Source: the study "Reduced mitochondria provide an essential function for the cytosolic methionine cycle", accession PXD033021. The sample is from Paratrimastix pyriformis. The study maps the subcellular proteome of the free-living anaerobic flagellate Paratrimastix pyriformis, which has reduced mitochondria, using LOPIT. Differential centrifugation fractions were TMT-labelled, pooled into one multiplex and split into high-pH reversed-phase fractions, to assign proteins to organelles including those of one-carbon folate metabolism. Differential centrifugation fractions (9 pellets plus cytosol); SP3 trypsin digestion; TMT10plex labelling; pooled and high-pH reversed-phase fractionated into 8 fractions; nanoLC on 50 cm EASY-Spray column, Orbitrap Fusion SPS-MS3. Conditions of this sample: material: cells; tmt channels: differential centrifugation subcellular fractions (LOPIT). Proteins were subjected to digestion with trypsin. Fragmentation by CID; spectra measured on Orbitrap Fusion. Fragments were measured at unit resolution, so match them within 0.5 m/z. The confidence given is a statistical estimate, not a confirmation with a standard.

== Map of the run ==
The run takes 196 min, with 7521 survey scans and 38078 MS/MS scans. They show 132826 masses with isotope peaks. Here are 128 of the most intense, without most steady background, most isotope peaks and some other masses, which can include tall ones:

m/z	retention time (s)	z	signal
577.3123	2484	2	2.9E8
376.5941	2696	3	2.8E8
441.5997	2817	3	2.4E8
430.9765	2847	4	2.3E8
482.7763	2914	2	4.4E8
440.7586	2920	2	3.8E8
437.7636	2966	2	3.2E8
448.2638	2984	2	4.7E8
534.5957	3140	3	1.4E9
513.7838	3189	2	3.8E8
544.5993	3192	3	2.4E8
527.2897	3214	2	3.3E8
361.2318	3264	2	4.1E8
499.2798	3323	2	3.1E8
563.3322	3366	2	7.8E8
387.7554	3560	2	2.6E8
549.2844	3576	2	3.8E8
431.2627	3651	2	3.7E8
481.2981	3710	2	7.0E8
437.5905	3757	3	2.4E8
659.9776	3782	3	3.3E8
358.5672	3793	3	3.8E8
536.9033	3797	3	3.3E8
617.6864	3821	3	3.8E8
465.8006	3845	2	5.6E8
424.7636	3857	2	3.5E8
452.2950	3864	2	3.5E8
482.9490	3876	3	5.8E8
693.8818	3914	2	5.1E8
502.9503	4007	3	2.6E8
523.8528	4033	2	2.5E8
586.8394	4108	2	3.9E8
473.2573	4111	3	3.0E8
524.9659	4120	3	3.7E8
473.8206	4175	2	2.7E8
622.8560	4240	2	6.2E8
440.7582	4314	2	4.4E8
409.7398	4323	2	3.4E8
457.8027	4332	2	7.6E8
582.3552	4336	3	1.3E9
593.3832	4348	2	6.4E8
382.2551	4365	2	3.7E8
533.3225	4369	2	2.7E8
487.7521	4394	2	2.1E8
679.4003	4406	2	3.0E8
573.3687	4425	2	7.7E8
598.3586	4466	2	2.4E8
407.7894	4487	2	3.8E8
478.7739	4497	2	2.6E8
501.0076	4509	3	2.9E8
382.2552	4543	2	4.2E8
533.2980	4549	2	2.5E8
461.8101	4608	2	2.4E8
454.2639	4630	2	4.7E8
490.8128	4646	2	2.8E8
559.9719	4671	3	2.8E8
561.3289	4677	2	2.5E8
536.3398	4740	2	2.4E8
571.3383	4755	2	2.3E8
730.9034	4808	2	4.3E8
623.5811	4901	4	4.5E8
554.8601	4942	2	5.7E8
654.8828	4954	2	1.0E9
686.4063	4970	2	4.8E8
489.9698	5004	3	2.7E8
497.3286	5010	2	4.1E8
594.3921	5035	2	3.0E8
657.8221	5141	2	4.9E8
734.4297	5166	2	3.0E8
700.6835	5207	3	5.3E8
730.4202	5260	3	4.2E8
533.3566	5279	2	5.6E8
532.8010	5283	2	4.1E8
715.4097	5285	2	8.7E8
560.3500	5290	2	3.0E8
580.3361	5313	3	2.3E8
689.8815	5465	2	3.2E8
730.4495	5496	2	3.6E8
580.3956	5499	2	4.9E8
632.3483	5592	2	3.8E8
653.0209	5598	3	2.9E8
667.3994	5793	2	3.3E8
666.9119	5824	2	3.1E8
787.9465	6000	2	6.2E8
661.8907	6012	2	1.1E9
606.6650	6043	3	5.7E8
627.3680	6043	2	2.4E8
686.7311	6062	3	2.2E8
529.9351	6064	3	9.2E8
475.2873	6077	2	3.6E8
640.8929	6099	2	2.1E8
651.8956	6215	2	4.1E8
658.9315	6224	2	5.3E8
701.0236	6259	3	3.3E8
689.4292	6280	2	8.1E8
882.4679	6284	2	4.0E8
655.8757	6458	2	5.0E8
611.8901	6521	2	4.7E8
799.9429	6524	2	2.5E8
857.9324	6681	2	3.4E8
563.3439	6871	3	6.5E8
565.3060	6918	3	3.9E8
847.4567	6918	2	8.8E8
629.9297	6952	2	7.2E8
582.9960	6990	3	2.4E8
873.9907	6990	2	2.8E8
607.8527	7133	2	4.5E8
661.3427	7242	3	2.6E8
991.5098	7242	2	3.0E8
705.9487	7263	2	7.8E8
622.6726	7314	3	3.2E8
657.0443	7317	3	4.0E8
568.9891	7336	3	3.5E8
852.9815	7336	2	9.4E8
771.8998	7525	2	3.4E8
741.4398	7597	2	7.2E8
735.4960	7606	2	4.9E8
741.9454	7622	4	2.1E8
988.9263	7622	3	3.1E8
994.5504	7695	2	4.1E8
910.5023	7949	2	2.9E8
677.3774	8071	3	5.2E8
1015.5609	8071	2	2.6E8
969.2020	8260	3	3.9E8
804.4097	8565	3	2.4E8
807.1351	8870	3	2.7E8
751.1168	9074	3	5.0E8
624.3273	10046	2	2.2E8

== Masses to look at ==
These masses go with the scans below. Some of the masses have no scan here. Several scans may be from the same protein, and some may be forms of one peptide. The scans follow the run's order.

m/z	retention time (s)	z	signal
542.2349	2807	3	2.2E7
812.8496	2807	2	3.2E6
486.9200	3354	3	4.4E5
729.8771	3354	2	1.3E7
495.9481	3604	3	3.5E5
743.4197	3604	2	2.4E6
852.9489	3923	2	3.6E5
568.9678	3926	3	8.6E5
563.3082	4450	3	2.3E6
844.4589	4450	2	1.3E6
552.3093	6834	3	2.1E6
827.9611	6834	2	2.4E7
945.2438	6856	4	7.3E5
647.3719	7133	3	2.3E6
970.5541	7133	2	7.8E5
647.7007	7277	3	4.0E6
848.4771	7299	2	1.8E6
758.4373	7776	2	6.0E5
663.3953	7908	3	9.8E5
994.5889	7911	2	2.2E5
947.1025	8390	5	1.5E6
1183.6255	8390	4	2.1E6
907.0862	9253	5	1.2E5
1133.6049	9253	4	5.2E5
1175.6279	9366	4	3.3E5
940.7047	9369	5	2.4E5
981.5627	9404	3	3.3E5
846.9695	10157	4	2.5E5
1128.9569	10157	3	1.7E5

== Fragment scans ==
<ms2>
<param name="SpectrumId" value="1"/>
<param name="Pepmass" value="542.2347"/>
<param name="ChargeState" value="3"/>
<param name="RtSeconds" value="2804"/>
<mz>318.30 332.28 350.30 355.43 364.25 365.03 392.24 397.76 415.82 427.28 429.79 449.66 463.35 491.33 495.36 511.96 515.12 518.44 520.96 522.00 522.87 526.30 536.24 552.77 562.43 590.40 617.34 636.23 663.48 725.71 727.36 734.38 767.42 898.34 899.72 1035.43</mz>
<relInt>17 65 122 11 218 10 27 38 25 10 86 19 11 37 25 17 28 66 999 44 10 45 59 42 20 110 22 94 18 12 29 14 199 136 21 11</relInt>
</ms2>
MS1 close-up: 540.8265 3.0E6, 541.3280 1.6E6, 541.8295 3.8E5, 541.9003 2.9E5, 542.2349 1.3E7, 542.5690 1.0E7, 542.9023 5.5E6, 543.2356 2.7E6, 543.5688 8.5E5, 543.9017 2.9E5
Annotated peaks:
392.24 y3
636.23 y5
767.42 y6
898.34 y7
1035.43 y8
518.44 y8++
491.33 b2
590.40 b3
727.36 b4
364.25 b4++
429.79 b5++
495.36 b6++
552.77 b7++
617.34 b8++
562.43 a3
536.24 p-H2O+++
Rank 1: [TMT6plex]-NM[Oxidation]VHMMDEC[Carbamidomethyl]GR
P(correct): 99%
Could also be: nothing close
Source protein: NAD(P) transhydrogenase, mitochondrial (PAPYR_8461, B0F474)

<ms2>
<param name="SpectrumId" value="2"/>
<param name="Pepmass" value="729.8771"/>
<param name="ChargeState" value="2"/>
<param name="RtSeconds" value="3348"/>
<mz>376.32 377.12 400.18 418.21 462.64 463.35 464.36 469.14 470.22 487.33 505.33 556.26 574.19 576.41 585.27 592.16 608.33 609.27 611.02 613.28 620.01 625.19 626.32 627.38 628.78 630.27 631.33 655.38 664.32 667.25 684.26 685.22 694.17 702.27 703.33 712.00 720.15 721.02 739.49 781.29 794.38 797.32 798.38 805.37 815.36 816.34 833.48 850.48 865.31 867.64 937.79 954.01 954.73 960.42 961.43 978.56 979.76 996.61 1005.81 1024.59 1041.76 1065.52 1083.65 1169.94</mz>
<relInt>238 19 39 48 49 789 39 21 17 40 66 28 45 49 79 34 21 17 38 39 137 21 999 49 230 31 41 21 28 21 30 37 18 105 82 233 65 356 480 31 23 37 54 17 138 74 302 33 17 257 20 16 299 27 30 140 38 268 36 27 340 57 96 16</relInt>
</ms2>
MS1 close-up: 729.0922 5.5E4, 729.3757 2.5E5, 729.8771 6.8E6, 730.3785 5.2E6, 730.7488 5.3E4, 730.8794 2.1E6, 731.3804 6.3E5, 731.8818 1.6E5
Annotated peaks:
376.32 y1
463.35 y2
626.32 y3
739.49 y4
867.64 y5
954.73 y6
1041.76 y7
628.78 y9++
418.21 b4
505.33 b5
833.48 b8
996.61 b9
1083.65 b10
1024.59 y7-NH3
620.01 y9-H2O++
400.18 b4-H2O
487.33 b5-H2O
574.19 b6-H2O
702.27 b7-H2O
815.36 b8-H2O
978.56 b9-H2O
1065.52 b10-H2O
721.02 p-H2O++
464.36 y2 13C
627.38 y3 13C
979.76 b9-H2O 13C
Rank 1: MASQSSQLYSK[TMT6plex]
P(correct): 99%
Could also be: nothing close
Source protein: NAD(P) transhydrogenase, mitochondrial (PAPYR_8461, B0F474)

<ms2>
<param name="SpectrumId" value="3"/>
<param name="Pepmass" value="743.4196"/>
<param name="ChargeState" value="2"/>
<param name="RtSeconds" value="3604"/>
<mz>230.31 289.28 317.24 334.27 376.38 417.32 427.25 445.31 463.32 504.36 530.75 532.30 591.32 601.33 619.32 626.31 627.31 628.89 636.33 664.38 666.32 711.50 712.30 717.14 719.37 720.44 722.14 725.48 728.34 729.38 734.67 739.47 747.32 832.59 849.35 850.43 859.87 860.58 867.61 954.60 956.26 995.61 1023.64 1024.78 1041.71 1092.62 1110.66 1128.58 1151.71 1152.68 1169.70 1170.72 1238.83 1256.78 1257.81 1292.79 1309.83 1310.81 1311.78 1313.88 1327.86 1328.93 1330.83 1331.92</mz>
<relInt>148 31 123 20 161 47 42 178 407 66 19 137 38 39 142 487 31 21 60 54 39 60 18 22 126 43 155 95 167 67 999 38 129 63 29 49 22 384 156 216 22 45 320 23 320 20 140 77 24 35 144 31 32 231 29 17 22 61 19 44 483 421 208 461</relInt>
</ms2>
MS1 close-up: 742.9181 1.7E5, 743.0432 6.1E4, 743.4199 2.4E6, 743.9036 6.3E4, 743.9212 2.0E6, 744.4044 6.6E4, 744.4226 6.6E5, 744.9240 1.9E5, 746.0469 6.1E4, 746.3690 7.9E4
Against scan 2, this peptide measures about 27.08 Da heavier. The peaks in common include that scan's y1, y2, y3, y4, y5, y6 and y7. Moved by the same mass: that scan's b4 to 445.31 (b2 here), b5 to 532.30 (b3 here), b8 to 860.58 (b6 here), b9 to 1023.64 (b7 here), b10 to 1110.66 (b8 here).
Annotated peaks:
376.38 y1
463.32 y2
626.31 y3
739.47 y4
867.61 y5
954.60 y6
1041.71 y7
1169.70 y8
317.24 b1
445.31 b2
532.30 b3
619.32 b4
747.32 b5
860.58 b6
1023.64 b7
1110.66 b8
1151.71 y8-H2O
1152.68 y8-NH3
427.25 b2-H2O
601.33 b4-H2O
1092.62 b8-H2O
289.28 a1
417.32 a2
504.36 a3
591.32 a4
719.37 a5
832.59 a6
995.61 a7
734.67 p-H2O++
627.31 y3 13C
1024.78 b7 13C
1170.72 y8 13C
Rank 1: [TMT6plex]-SQSSQLYSK[TMT6plex]
P(correct): 99%
Could also be: nothing close
Source protein: NAD(P) transhydrogenase, mitochondrial (PAPYR_8461, B0F474)

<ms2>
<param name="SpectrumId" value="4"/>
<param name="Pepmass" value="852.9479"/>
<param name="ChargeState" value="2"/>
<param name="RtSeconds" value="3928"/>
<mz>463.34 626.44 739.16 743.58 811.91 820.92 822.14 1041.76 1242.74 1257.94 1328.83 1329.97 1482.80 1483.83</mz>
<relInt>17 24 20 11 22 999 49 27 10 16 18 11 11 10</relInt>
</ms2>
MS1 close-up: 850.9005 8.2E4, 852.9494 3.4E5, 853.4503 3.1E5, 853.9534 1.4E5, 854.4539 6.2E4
Compared with scan 2, this peptide measures about 246.14 Da heavier. The peaks in common include that scan's y2, y3 and y7. Shifted by that mass: scan 2's b9 to 1242.74.
Annotated peaks:
463.34 y2
626.44 y3
1041.76 y7
1242.74 b9
Rank 1: [TMT6plex]-M[Oxidation]ASQ[Deamidated]SSQLYSK[TMT6plex]
P(correct): 85%
Could also be: [TMT6plex]-M[Oxidation]ASQSSQ[Deamidated]LYSK[TMT6plex] (10%)
Source protein: NAD(P) transhydrogenase, mitochondrial (PAPYR_8461, B0F474)

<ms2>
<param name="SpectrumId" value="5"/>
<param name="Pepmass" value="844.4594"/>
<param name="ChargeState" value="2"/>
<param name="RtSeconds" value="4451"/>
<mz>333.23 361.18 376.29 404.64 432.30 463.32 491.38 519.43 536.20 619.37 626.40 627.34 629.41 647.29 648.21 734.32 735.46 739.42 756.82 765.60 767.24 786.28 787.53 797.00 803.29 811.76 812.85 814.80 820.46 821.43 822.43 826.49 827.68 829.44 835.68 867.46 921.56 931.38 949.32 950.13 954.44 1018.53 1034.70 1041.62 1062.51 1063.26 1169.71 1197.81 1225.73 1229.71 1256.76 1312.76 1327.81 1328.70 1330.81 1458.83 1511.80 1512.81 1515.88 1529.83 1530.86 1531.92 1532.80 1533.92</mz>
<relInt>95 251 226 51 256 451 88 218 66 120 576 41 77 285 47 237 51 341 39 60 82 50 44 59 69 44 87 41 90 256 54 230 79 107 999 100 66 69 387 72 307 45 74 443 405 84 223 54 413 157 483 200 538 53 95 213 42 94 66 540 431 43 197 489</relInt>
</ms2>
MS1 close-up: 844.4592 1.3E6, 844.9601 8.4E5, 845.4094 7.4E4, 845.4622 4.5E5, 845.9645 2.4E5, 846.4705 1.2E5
Compared with scan 2, this peptide measures about 229.16 Da heavier. Recurring here: scan 2's y1, y2, y3, y4, y5, y6 and y7. Shifted by that mass: scan 2's b4 to 647.29, b5 to 734.32, b8 to 1062.51, b9 to 1225.73, b10 to 1312.76.
Annotated peaks:
376.29 y1
463.32 y2
626.40 y3
739.42 y4
867.46 y5
954.44 y6
1041.62 y7
1169.71 y8
1256.76 y9
1327.81 y10
361.18 b1
432.30 b2
519.43 b3
647.29 b4
734.32 b5
821.43 b6
949.32 b7
1062.51 b8
1225.73 b9
1312.76 b10
629.41 b4-H2O
803.29 b6-H2O
931.38 b7-H2O
333.23 a1
491.38 a3
619.37 a4
921.56 a7
1034.70 a8
835.68 p-H2O++
627.34 y3 13C
648.21 b4 13C
735.46 b5 13C
822.43 b6 13C
950.13 b7 13C
1328.70 y10 13C
Rank 1: [TMT6plex]-MASQSSQLYSK[TMT6plex]
P(correct): 99%
Could also be: nothing close
Source protein: NAD(P) transhydrogenase, mitochondrial (PAPYR_8461, B0F474)

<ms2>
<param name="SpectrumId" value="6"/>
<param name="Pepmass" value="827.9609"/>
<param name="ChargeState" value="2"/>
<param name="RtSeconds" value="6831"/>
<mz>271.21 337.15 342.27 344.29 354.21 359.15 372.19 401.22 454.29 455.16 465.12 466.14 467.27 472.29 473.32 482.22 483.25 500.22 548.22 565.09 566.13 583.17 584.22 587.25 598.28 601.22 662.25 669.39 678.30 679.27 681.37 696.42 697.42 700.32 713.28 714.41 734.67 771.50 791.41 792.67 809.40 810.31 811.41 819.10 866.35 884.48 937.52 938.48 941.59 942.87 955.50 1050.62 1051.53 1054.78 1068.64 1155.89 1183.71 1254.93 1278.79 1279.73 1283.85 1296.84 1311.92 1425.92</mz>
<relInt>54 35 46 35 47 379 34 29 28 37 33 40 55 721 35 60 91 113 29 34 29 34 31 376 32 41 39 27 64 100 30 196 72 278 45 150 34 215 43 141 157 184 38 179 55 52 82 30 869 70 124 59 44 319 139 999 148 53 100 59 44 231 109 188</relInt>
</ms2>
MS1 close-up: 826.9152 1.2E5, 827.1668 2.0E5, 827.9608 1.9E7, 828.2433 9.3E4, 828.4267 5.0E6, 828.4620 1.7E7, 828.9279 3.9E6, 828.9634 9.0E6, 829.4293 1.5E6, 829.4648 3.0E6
Annotated peaks:
359.15 y3
472.29 y4
587.25 y5
700.32 y6
771.50 y7
941.59 y9
1054.78 y10
1155.89 y11
1254.93 y12
1311.92 y13
1425.92 y14
344.29 b3
401.22 b4
500.22 b5
601.22 b6
714.41 b7
884.48 b9
955.50 b10
1068.64 b11
1183.71 b12
1296.84 b13
342.27 y3-NH3
454.29 y4-H2O
482.22 b5-H2O
483.25 b5-NH3
696.42 b7-H2O
809.40 b8-H2O
937.52 b10-H2O
1050.62 b11-H2O
1278.79 b13-H2O
810.31 b8-NH3 or y8-H2O
819.10 p-H2O++
473.32 y4 13C
Rank 1: TQNGVTIIGAIDLPSR
P(correct): 99%
Could also be: nothing close
Source protein: NAD(P) transhydrogenase, mitochondrial (PAPYR_8461, B0F474)

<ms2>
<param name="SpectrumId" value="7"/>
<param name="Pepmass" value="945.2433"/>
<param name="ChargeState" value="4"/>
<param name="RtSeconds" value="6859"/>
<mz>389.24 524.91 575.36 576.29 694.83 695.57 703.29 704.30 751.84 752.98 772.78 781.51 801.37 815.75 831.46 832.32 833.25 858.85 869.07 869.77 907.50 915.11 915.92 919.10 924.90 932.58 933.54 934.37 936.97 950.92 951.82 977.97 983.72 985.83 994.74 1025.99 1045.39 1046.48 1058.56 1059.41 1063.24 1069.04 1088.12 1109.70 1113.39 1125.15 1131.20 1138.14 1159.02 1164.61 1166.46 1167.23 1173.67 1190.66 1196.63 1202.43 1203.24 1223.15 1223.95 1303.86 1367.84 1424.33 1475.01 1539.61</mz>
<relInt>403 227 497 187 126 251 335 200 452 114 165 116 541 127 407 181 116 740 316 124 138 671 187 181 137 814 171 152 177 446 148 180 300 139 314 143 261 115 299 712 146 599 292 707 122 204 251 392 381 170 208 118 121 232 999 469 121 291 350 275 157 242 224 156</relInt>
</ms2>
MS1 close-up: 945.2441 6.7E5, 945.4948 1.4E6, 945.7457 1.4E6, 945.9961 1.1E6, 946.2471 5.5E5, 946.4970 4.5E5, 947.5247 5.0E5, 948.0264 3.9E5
Annotated peaks:
389.24 y3
575.36 y5
703.29 y6
831.46 y7
932.58 y8
1045.39 y9
1173.67 y10
781.51 y14++
524.91 b5++
694.83 b9++
751.84 b10++
801.37 b11++
858.85 b12++
915.11 b13++
950.92 b14++
1058.56 b16++
1166.46 b19++
1223.15 b20++
576.29 y5 13C
704.30 y6 13C
832.32 y7 13C
933.54 y8 13C
1046.48 y9 13C
Rank 1: [TMT6plex]-VQSM[Oxidation]K[TMT6plex]PGSVIVDLASETGGNC[Carbamidomethyl]QLTQQGETIR
P(correct): 98%
Could also be: nothing close
Source protein: NAD(P) transhydrogenase, mitochondrial (PAPYR_8461, B0F474)

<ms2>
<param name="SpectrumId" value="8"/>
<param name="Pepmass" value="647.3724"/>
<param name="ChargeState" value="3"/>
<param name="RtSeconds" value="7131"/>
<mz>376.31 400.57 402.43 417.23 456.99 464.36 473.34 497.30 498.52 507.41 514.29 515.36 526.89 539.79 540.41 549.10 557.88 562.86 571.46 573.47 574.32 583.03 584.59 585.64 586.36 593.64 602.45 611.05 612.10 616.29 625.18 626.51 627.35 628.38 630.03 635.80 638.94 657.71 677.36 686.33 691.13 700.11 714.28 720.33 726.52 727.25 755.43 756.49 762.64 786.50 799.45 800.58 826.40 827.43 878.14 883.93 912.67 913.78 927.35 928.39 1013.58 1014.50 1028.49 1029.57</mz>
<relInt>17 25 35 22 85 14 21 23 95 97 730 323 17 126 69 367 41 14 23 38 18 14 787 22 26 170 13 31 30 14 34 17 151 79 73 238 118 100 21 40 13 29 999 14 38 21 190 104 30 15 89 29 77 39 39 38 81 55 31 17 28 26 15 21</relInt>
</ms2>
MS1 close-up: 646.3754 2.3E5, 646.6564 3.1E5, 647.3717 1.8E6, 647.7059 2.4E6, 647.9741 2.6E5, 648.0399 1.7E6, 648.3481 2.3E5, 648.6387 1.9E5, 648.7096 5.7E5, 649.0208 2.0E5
Annotated peaks:
417.23 y3
514.29 y4
627.35 y5
755.43 y6
826.40 y7
1028.49 y9
571.46 y10++
686.33 b4
799.45 b5
912.67 b6
456.99 b6++
1013.58 b7
507.41 b7++
557.88 b8++
593.64 b9++
657.71 b10++
714.28 b11++
498.52 b7-H2O++
549.10 b8-H2O++
584.59 b9-H2O++
515.36 y4 13C
628.38 y5 13C
756.49 y6 13C
800.58 b5 13C
827.43 y7 13C
913.78 b6 13C
Rank 1: [TMT6plex]-EVDIIITTAQIPNQR
P(correct): 99%
Could also be: nothing close
Source protein: NAD(P) transhydrogenase, mitochondrial (PAPYR_8461, B0F474)

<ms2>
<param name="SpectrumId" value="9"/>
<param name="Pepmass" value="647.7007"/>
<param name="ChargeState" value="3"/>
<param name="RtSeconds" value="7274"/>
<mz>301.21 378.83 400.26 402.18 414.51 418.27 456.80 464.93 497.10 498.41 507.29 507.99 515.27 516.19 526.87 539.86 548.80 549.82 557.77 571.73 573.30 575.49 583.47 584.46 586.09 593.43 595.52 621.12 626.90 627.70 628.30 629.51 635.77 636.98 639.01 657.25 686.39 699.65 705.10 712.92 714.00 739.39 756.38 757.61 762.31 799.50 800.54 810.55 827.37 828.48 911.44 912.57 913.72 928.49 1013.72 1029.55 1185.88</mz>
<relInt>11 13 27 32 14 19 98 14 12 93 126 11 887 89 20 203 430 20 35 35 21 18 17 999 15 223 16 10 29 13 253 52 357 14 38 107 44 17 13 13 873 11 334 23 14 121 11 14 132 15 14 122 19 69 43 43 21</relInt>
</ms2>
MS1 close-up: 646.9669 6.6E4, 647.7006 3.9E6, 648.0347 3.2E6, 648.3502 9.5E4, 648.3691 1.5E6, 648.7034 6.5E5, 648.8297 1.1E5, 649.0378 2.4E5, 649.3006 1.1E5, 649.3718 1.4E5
Against scan 8, the neutral mass is about 0.98 Da heavier. Shared peaks include that scan's b6, b7, b7++, b8++, b9++, b10++, b11++ and y10++.
Annotated peaks:
515.27 y4
628.30 y5
756.38 y6
827.37 y7
928.49 y8
1029.55 y9
571.73 y10++
573.30 b3
686.39 b4
799.50 b5
912.57 b6
1013.72 b7
507.29 b7++
557.77 b8++
1185.88 b9
593.43 b9++
657.25 b10++
714.00 b11++
498.41 b7-H2O++
548.80 b8-H2O++
584.46 b9-H2O++
516.19 y4 13C
800.54 b5 13C
828.48 y7 13C
913.72 b6 13C
Rank 1: [TMT6plex]-EVDIIITTAQIPNQ[Deamidated]R
P(correct): 75%
Could also be: [TMT6plex]-EVDIIITTAQIPN[Deamidated]QR (25%)
Source protein: NAD(P) transhydrogenase, mitochondrial (PAPYR_8461, B0F474)

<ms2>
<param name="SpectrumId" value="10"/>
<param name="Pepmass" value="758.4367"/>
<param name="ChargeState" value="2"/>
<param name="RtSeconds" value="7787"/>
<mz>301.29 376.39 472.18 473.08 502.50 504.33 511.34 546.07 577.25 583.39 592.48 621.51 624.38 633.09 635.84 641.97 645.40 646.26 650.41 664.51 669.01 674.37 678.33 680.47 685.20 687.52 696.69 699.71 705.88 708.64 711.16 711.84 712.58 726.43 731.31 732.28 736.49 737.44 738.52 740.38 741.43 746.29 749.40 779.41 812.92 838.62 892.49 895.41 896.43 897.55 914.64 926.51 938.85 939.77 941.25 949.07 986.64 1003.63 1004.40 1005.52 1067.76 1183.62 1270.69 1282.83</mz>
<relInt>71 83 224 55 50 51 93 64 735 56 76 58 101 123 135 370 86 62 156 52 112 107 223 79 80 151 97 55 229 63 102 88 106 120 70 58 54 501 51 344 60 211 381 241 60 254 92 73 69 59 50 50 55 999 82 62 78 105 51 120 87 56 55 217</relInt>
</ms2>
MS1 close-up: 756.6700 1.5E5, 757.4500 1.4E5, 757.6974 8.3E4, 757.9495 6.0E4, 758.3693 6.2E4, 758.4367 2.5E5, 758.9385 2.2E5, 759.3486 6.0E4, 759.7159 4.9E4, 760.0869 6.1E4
Annotated peaks:
577.25 y5
678.33 y6
779.41 y7
892.49 y8
1005.52 y9
301.29 b1
511.34 b3
624.38 b4
737.44 b5
838.62 b6
939.77 b7
1183.62 b9
1282.83 b10
749.40 p-H2O++
738.52 b5 13C
Rank 1: [TMT6plex]-APILITTPM[Oxidation]VQS
P(correct): 99%
Could also be: nothing close
Source protein: NAD(P) transhydrogenase, mitochondrial (PAPYR_8461, B0F474)

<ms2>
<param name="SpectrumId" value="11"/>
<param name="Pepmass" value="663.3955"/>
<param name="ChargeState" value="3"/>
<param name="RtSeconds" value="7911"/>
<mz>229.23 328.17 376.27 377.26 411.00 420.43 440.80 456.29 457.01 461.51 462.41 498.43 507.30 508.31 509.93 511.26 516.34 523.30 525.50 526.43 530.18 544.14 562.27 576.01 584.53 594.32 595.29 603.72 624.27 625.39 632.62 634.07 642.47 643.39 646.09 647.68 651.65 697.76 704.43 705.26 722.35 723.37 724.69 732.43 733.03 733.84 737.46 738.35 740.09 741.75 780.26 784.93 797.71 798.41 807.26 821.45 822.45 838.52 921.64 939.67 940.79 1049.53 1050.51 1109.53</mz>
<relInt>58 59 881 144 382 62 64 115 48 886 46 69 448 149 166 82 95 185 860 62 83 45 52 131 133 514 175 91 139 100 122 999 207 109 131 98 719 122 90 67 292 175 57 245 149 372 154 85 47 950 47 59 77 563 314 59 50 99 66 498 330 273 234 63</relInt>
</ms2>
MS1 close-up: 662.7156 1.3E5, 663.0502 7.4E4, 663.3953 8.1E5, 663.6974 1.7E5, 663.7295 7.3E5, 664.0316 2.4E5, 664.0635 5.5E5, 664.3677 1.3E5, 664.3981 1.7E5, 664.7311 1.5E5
Against scan 10, the neutral mass is about 472.31 Da heavier. Shared peaks include that scan's b3, b4, b5, b6 and b7. Moved by the same mass: scan 10's y5 to 1049.53 (y7 here).
Annotated peaks:
376.27 y1
507.30 y2
594.32 y3
722.35 y4
821.45 y5
1049.53 y7
525.50 y7++
576.01 y8++
511.26 b3
624.27 b4
737.46 b5
838.52 b6
939.67 b7
584.53 b9++
634.07 b10++
697.76 b11++
741.75 b12++
807.26 b13++
704.43 y4-H2O
516.34 y7-H2O++
921.64 b7-H2O
461.51 b7-H2O++
509.93 b8-H2O++
732.43 b12-H2O++
377.26 y1 13C
508.31 y2 13C
595.29 y3 13C
723.37 y4 13C
738.35 b5 13C
940.79 b7 13C
Rank 1: [TMT6plex]-APILITTPMVQSMK[TMT6plex]
P(correct): 99%
Could also be: nothing close
Source protein: NAD(P) transhydrogenase, mitochondrial (PAPYR_8461, B0F474)

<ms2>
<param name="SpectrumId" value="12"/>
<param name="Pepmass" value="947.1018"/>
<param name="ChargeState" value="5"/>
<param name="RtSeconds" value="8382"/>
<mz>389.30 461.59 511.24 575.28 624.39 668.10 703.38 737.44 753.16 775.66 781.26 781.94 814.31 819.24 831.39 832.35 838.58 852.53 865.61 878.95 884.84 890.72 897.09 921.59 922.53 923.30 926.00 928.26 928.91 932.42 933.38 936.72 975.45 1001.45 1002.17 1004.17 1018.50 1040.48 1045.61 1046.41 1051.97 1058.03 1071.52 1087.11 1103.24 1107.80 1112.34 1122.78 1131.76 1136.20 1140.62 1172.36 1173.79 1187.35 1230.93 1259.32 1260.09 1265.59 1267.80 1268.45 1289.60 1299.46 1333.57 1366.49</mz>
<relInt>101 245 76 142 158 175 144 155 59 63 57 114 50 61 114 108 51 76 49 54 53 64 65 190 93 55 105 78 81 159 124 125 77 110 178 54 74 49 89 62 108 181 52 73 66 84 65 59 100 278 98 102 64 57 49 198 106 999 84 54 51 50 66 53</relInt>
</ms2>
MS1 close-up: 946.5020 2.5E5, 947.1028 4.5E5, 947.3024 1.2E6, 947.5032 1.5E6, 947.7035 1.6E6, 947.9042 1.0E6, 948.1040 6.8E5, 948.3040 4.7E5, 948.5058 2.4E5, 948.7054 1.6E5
Relative to scan 7, this peptide measures about 953.53 Da heavier. The peaks in common include scan 7's y3, y5, y6, y7, y8 and y9. Shifted by that mass, divided by the ion's charge: that scan's b5++ to 1001.45 (b14++ here).
Annotated peaks:
389.30 y3
575.28 y5
703.38 y6
831.39 y7
932.42 y8
1045.61 y9
1333.57 y11
975.45 y18++
511.24 b3
624.39 b4
737.44 b5
838.58 b6
1001.45 b14++
921.59 b7-H2O
922.53 b7-H2O 13C
Rank 1: [TMT6plex]-APILITTPM[Oxidation]VQSM[Oxidation]K[TMT6plex]PGSVIVDLASETGGNC[Carbamidomethyl]QLTQQGETIR
P(correct): 90%
Could also be: nothing close
Source protein: NAD(P) transhydrogenase, mitochondrial (PAPYR_8461, B0F474)

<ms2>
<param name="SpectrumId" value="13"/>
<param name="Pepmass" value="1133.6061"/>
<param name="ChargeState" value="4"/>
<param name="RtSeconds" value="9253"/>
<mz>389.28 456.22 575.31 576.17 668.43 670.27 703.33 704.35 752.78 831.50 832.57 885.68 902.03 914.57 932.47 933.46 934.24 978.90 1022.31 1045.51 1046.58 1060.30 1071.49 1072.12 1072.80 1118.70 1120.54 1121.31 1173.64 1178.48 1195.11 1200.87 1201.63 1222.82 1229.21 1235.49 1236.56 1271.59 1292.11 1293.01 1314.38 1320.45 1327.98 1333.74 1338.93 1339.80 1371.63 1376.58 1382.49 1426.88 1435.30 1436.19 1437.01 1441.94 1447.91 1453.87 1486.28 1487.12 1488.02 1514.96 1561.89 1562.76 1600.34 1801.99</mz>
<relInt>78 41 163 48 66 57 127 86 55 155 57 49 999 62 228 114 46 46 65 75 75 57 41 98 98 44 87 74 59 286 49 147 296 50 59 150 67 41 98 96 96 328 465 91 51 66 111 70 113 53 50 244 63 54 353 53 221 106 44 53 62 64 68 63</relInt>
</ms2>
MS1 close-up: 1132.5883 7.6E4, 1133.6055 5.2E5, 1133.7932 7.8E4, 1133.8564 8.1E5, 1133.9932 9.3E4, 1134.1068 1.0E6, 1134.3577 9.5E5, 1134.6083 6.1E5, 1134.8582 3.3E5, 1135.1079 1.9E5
Relative to scan 12, the neutral mass is about 200.08 Da lighter. Shared peaks include scan 12's y3, y5, y6, y7, y8, y9 and y11.
Annotated peaks:
389.28 y3
575.31 y5
703.33 y6
831.50 y7
932.47 y8
1045.51 y9
1173.64 y10
1333.74 y11
1447.91 y12
1561.89 y14
1178.48 y31+++
456.22 b2
1801.99 b12
902.03 b12++
978.90 b14++
1022.31 b15++
1072.12 b16++
1235.49 b19++
1292.11 b20++
1435.30 b23++
1486.28 b24++
914.57 y8-H2O
576.17 y5 13C
832.57 y7 13C
933.46 y8 13C
1562.76 y14 13C
Rank 1: [TMT6plex]-ILITTPMVQSMK[TMT6plex]PGSVIVDLASETGGNC[Carbamidomethyl]QLTQQGETIR
P(correct): 99%
Could also be: nothing close
Source protein: NAD(P) transhydrogenase, mitochondrial (PAPYR_8461, B0F474)

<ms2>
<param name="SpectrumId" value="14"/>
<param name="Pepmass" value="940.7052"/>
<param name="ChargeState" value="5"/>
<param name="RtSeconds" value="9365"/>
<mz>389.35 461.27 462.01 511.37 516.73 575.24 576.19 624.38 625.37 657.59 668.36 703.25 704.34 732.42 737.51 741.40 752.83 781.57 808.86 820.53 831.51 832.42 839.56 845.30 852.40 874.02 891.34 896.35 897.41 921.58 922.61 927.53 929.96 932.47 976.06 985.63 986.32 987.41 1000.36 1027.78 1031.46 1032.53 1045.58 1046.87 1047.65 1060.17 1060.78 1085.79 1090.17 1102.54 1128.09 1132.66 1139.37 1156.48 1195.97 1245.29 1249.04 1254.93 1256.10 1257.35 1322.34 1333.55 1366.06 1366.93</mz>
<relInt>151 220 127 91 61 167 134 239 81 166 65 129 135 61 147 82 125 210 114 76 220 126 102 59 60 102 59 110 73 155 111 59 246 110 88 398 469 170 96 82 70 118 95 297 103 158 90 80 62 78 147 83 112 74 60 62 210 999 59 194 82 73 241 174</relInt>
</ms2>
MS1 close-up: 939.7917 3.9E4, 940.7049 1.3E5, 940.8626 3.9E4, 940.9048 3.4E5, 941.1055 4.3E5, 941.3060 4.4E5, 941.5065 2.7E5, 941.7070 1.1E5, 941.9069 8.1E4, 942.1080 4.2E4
Against scan 12, this peptide measures about 31.98 Da lighter. Shared peaks include scan 12's b5, y3, y5, y6, y7, y8, y9 and y11. Moved by the same mass, divided by the ion's charge: scan 12's b14++ to 985.63.
Annotated peaks:
389.35 y3
575.24 y5
703.25 y6
831.51 y7
932.47 y8
1045.58 y9
1333.55 y11
752.83 y13++
781.57 y14++
896.35 y16++
1195.97 y22++
1245.29 y23++
1366.06 y26++
1102.54 y29+++
511.37 b3
624.38 b4
737.51 b5
985.63 b14++
1156.48 y10-NH3
820.53 b6-H2O
921.58 b7-H2O
625.37 b4 13C
832.42 y7 13C
922.61 b7-H2O 13C
Rank 1: [TMT6plex]-APILITTPMVQSMK[TMT6plex]PGSVIVDLASETGGNC[Carbamidomethyl]QLTQQGETIR
P(correct): 90%
Could also be: nothing close
Source protein: NAD(P) transhydrogenase, mitochondrial (PAPYR_8461, B0F474)

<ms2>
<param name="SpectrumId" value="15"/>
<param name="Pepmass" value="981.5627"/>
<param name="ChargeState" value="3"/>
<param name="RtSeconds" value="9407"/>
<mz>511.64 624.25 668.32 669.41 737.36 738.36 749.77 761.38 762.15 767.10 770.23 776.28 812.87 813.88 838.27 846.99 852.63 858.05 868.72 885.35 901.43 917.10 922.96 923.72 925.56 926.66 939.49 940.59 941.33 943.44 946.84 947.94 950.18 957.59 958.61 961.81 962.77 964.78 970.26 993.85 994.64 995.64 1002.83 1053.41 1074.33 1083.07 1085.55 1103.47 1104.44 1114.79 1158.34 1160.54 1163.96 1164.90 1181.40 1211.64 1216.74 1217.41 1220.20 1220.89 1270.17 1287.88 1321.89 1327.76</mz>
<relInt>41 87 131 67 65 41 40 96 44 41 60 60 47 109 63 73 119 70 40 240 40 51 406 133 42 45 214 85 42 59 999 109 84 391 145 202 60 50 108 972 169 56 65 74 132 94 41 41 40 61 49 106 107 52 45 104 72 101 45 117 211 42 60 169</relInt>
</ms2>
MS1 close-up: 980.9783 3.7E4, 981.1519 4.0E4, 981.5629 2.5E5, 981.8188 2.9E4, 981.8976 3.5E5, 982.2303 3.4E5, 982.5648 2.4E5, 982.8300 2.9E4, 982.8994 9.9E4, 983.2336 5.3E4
Annotated peaks:
957.59 y10
767.10 y13++
1002.83 y17++
1160.54 y20++
1216.74 y21++
1321.89 y23++
624.25 b4
993.85 b14++
1163.96 b18++
1220.20 b19++
1270.17 b20++
939.49 b7 or y10-H2O
958.61 y10 13C
Rank 1: [TMT6plex]-APILITTPM[Oxidation]VQSMK[TMT6plex]PGSVIVDLAS
P(correct): 70%
Could also be: [TMT6plex]-APILITTPMVQSM[Oxidation]K[TMT6plex]PGSVIVDLAS (20%)
Source protein: NAD(P) transhydrogenase, mitochondrial (PAPYR_8461, B0F474)

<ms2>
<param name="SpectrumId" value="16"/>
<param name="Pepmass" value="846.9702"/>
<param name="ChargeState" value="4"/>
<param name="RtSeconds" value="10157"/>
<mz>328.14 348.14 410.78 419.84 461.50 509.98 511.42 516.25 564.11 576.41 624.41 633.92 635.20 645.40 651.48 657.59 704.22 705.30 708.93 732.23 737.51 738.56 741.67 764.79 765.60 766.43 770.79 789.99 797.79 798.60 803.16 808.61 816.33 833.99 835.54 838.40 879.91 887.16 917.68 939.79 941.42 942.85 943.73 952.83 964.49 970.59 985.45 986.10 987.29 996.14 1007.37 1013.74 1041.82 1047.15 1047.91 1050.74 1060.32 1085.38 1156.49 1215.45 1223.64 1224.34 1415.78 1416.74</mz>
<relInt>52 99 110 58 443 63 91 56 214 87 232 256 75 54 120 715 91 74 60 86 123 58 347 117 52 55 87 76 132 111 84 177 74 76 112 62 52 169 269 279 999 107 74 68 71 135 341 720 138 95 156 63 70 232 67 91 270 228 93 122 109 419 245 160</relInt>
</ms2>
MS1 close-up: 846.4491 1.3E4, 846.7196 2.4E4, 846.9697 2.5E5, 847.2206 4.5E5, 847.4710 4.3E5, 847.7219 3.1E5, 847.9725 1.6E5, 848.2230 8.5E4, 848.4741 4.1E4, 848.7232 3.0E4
Compared with scan 14, the neutral mass is about 1314.64 Da lighter. Shared peaks include scan 14's b3, b4, b5 and b14++.
Annotated peaks:
348.14 y4
564.11 y6
635.20 y7
1415.78 y15
887.16 y16++
952.83 y17++
996.14 y18++
1060.32 y19++
1223.64 y22++
511.42 b3
624.41 b4
737.51 b5
838.40 b6
939.79 b7
741.67 b12++
985.45 b14++
1156.49 y12-H2O
738.56 b5 13C
1416.74 y15 13C
Rank 1: [TMT6plex]-APILITTPMVQSMK[TMT6plex]PGSVIVDLASETGGN
P(correct): 90%
Could also be: nothing close
Source protein: NAD(P) transhydrogenase, mitochondrial (PAPYR_8461, B0F474)

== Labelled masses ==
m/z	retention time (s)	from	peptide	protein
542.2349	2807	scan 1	[TMT6plex]-NM[Oxidation]VHMMDEC[Carbamidomethyl]GR	NAD(P) transhydrogenase, mitochondrial (B0F474)
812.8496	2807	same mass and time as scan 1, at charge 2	[TMT6plex]-NM[Oxidation]VHMMDEC[Carbamidomethyl]GR	NAD(P) transhydrogenase, mitochondrial (B0F474)
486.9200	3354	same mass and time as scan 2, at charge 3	MASQSSQLYSK[TMT6plex]	NAD(P) transhydrogenase, mitochondrial (B0F474)
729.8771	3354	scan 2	MASQSSQLYSK[TMT6plex]	NAD(P) transhydrogenase, mitochondrial (B0F474)
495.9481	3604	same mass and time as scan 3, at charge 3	[TMT6plex]-SQSSQLYSK[TMT6plex]	NAD(P) transhydrogenase, mitochondrial (B0F474)
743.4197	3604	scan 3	[TMT6plex]-SQSSQLYSK[TMT6plex]	NAD(P) transhydrogenase, mitochondrial (B0F474)
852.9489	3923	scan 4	[TMT6plex]-M[Oxidation]ASQ[Deamidated]SSQLYSK[TMT6plex] (site uncertain)	NAD(P) transhydrogenase, mitochondrial (B0F474)
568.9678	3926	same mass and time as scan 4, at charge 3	[TMT6plex]-M[Oxidation]ASQ[Deamidated]SSQLYSK[TMT6plex] (site uncertain)	NAD(P) transhydrogenase, mitochondrial (B0F474)
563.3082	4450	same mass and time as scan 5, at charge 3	[TMT6plex]-MASQSSQLYSK[TMT6plex]	NAD(P) transhydrogenase, mitochondrial (B0F474)
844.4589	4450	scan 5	[TMT6plex]-MASQSSQLYSK[TMT6plex]	NAD(P) transhydrogenase, mitochondrial (B0F474)
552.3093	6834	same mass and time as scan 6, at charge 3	TQNGVTIIGAIDLPSR	NAD(P) transhydrogenase, mitochondrial (B0F474)
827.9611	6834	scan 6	TQNGVTIIGAIDLPSR	NAD(P) transhydrogenase, mitochondrial (B0F474)
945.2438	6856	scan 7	[TMT6plex]-VQSM[Oxidation]K[TMT6plex]PGSVIVDLASETGGNC[Carbamidomethyl]QLTQQGETIR	NAD(P) transhydrogenase, mitochondrial (B0F474)
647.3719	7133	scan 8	[TMT6plex]-EVDIIITTAQIPNQR	NAD(P) transhydrogenase, mitochondrial (B0F474)
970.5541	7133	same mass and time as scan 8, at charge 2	[TMT6plex]-EVDIIITTAQIPNQR	NAD(P) transhydrogenase, mitochondrial (B0F474)
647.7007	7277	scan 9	[TMT6plex]-EVDIIITTAQIPNQ[Deamidated]R (site uncertain)	NAD(P) transhydrogenase, mitochondrial (B0F474)
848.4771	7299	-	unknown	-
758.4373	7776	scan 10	[TMT6plex]-APILITTPM[Oxidation]VQS	NAD(P) transhydrogenase, mitochondrial (B0F474)
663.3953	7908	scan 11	[TMT6plex]-APILITTPMVQSMK[TMT6plex]	NAD(P) transhydrogenase, mitochondrial (B0F474)
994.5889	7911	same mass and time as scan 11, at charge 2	[TMT6plex]-APILITTPMVQSMK[TMT6plex]	NAD(P) transhydrogenase, mitochondrial (B0F474)
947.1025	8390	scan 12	[TMT6plex]-APILITTPM[Oxidation]VQSM[Oxidation]K[TMT6plex]PGSVIVDLASETGGNC[Carbamidomethyl]QLTQQGETIR	NAD(P) transhydrogenase, mitochondrial (B0F474)
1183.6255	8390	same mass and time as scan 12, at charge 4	[TMT6plex]-APILITTPM[Oxidation]VQSM[Oxidation]K[TMT6plex]PGSVIVDLASETGGNC[Carbamidomethyl]QLTQQGETIR	NAD(P) transhydrogenase, mitochondrial (B0F474)
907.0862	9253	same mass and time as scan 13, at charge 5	[TMT6plex]-ILITTPMVQSMK[TMT6plex]PGSVIVDLASETGGNC[Carbamidomethyl]QLTQQGETIR	NAD(P) transhydrogenase, mitochondrial (B0F474)
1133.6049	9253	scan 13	[TMT6plex]-ILITTPMVQSMK[TMT6plex]PGSVIVDLASETGGNC[Carbamidomethyl]QLTQQGETIR	NAD(P) transhydrogenase, mitochondrial (B0F474)
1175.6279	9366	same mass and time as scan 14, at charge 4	[TMT6plex]-APILITTPMVQSMK[TMT6plex]PGSVIVDLASETGGNC[Carbamidomethyl]QLTQQGETIR	NAD(P) transhydrogenase, mitochondrial (B0F474)
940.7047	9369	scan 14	[TMT6plex]-APILITTPMVQSMK[TMT6plex]PGSVIVDLASETGGNC[Carbamidomethyl]QLTQQGETIR	NAD(P) transhydrogenase, mitochondrial (B0F474)
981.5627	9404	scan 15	[TMT6plex]-APILITTPM[Oxidation]VQSMK[TMT6plex]PGSVIVDLAS (site uncertain)	NAD(P) transhydrogenase, mitochondrial (B0F474)
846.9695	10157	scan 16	[TMT6plex]-APILITTPMVQSMK[TMT6plex]PGSVIVDLASETGGN	NAD(P) transhydrogenase, mitochondrial (B0F474)
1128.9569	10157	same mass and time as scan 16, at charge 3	[TMT6plex]-APILITTPMVQSMK[TMT6plex]PGSVIVDLASETGGN	NAD(P) transhydrogenase, mitochondrial (B0F474)

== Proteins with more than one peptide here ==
- Scans 1, 2, 3, 4, 5, 6, 7, 8, 9, 10, 11, 12, 13, 14, 15 and 16: 12 peptides of NAD(P) transhydrogenase, mitochondrial (PAPYR_8461, B0F474). These scans cover residues 789-881 of its 1151 residues.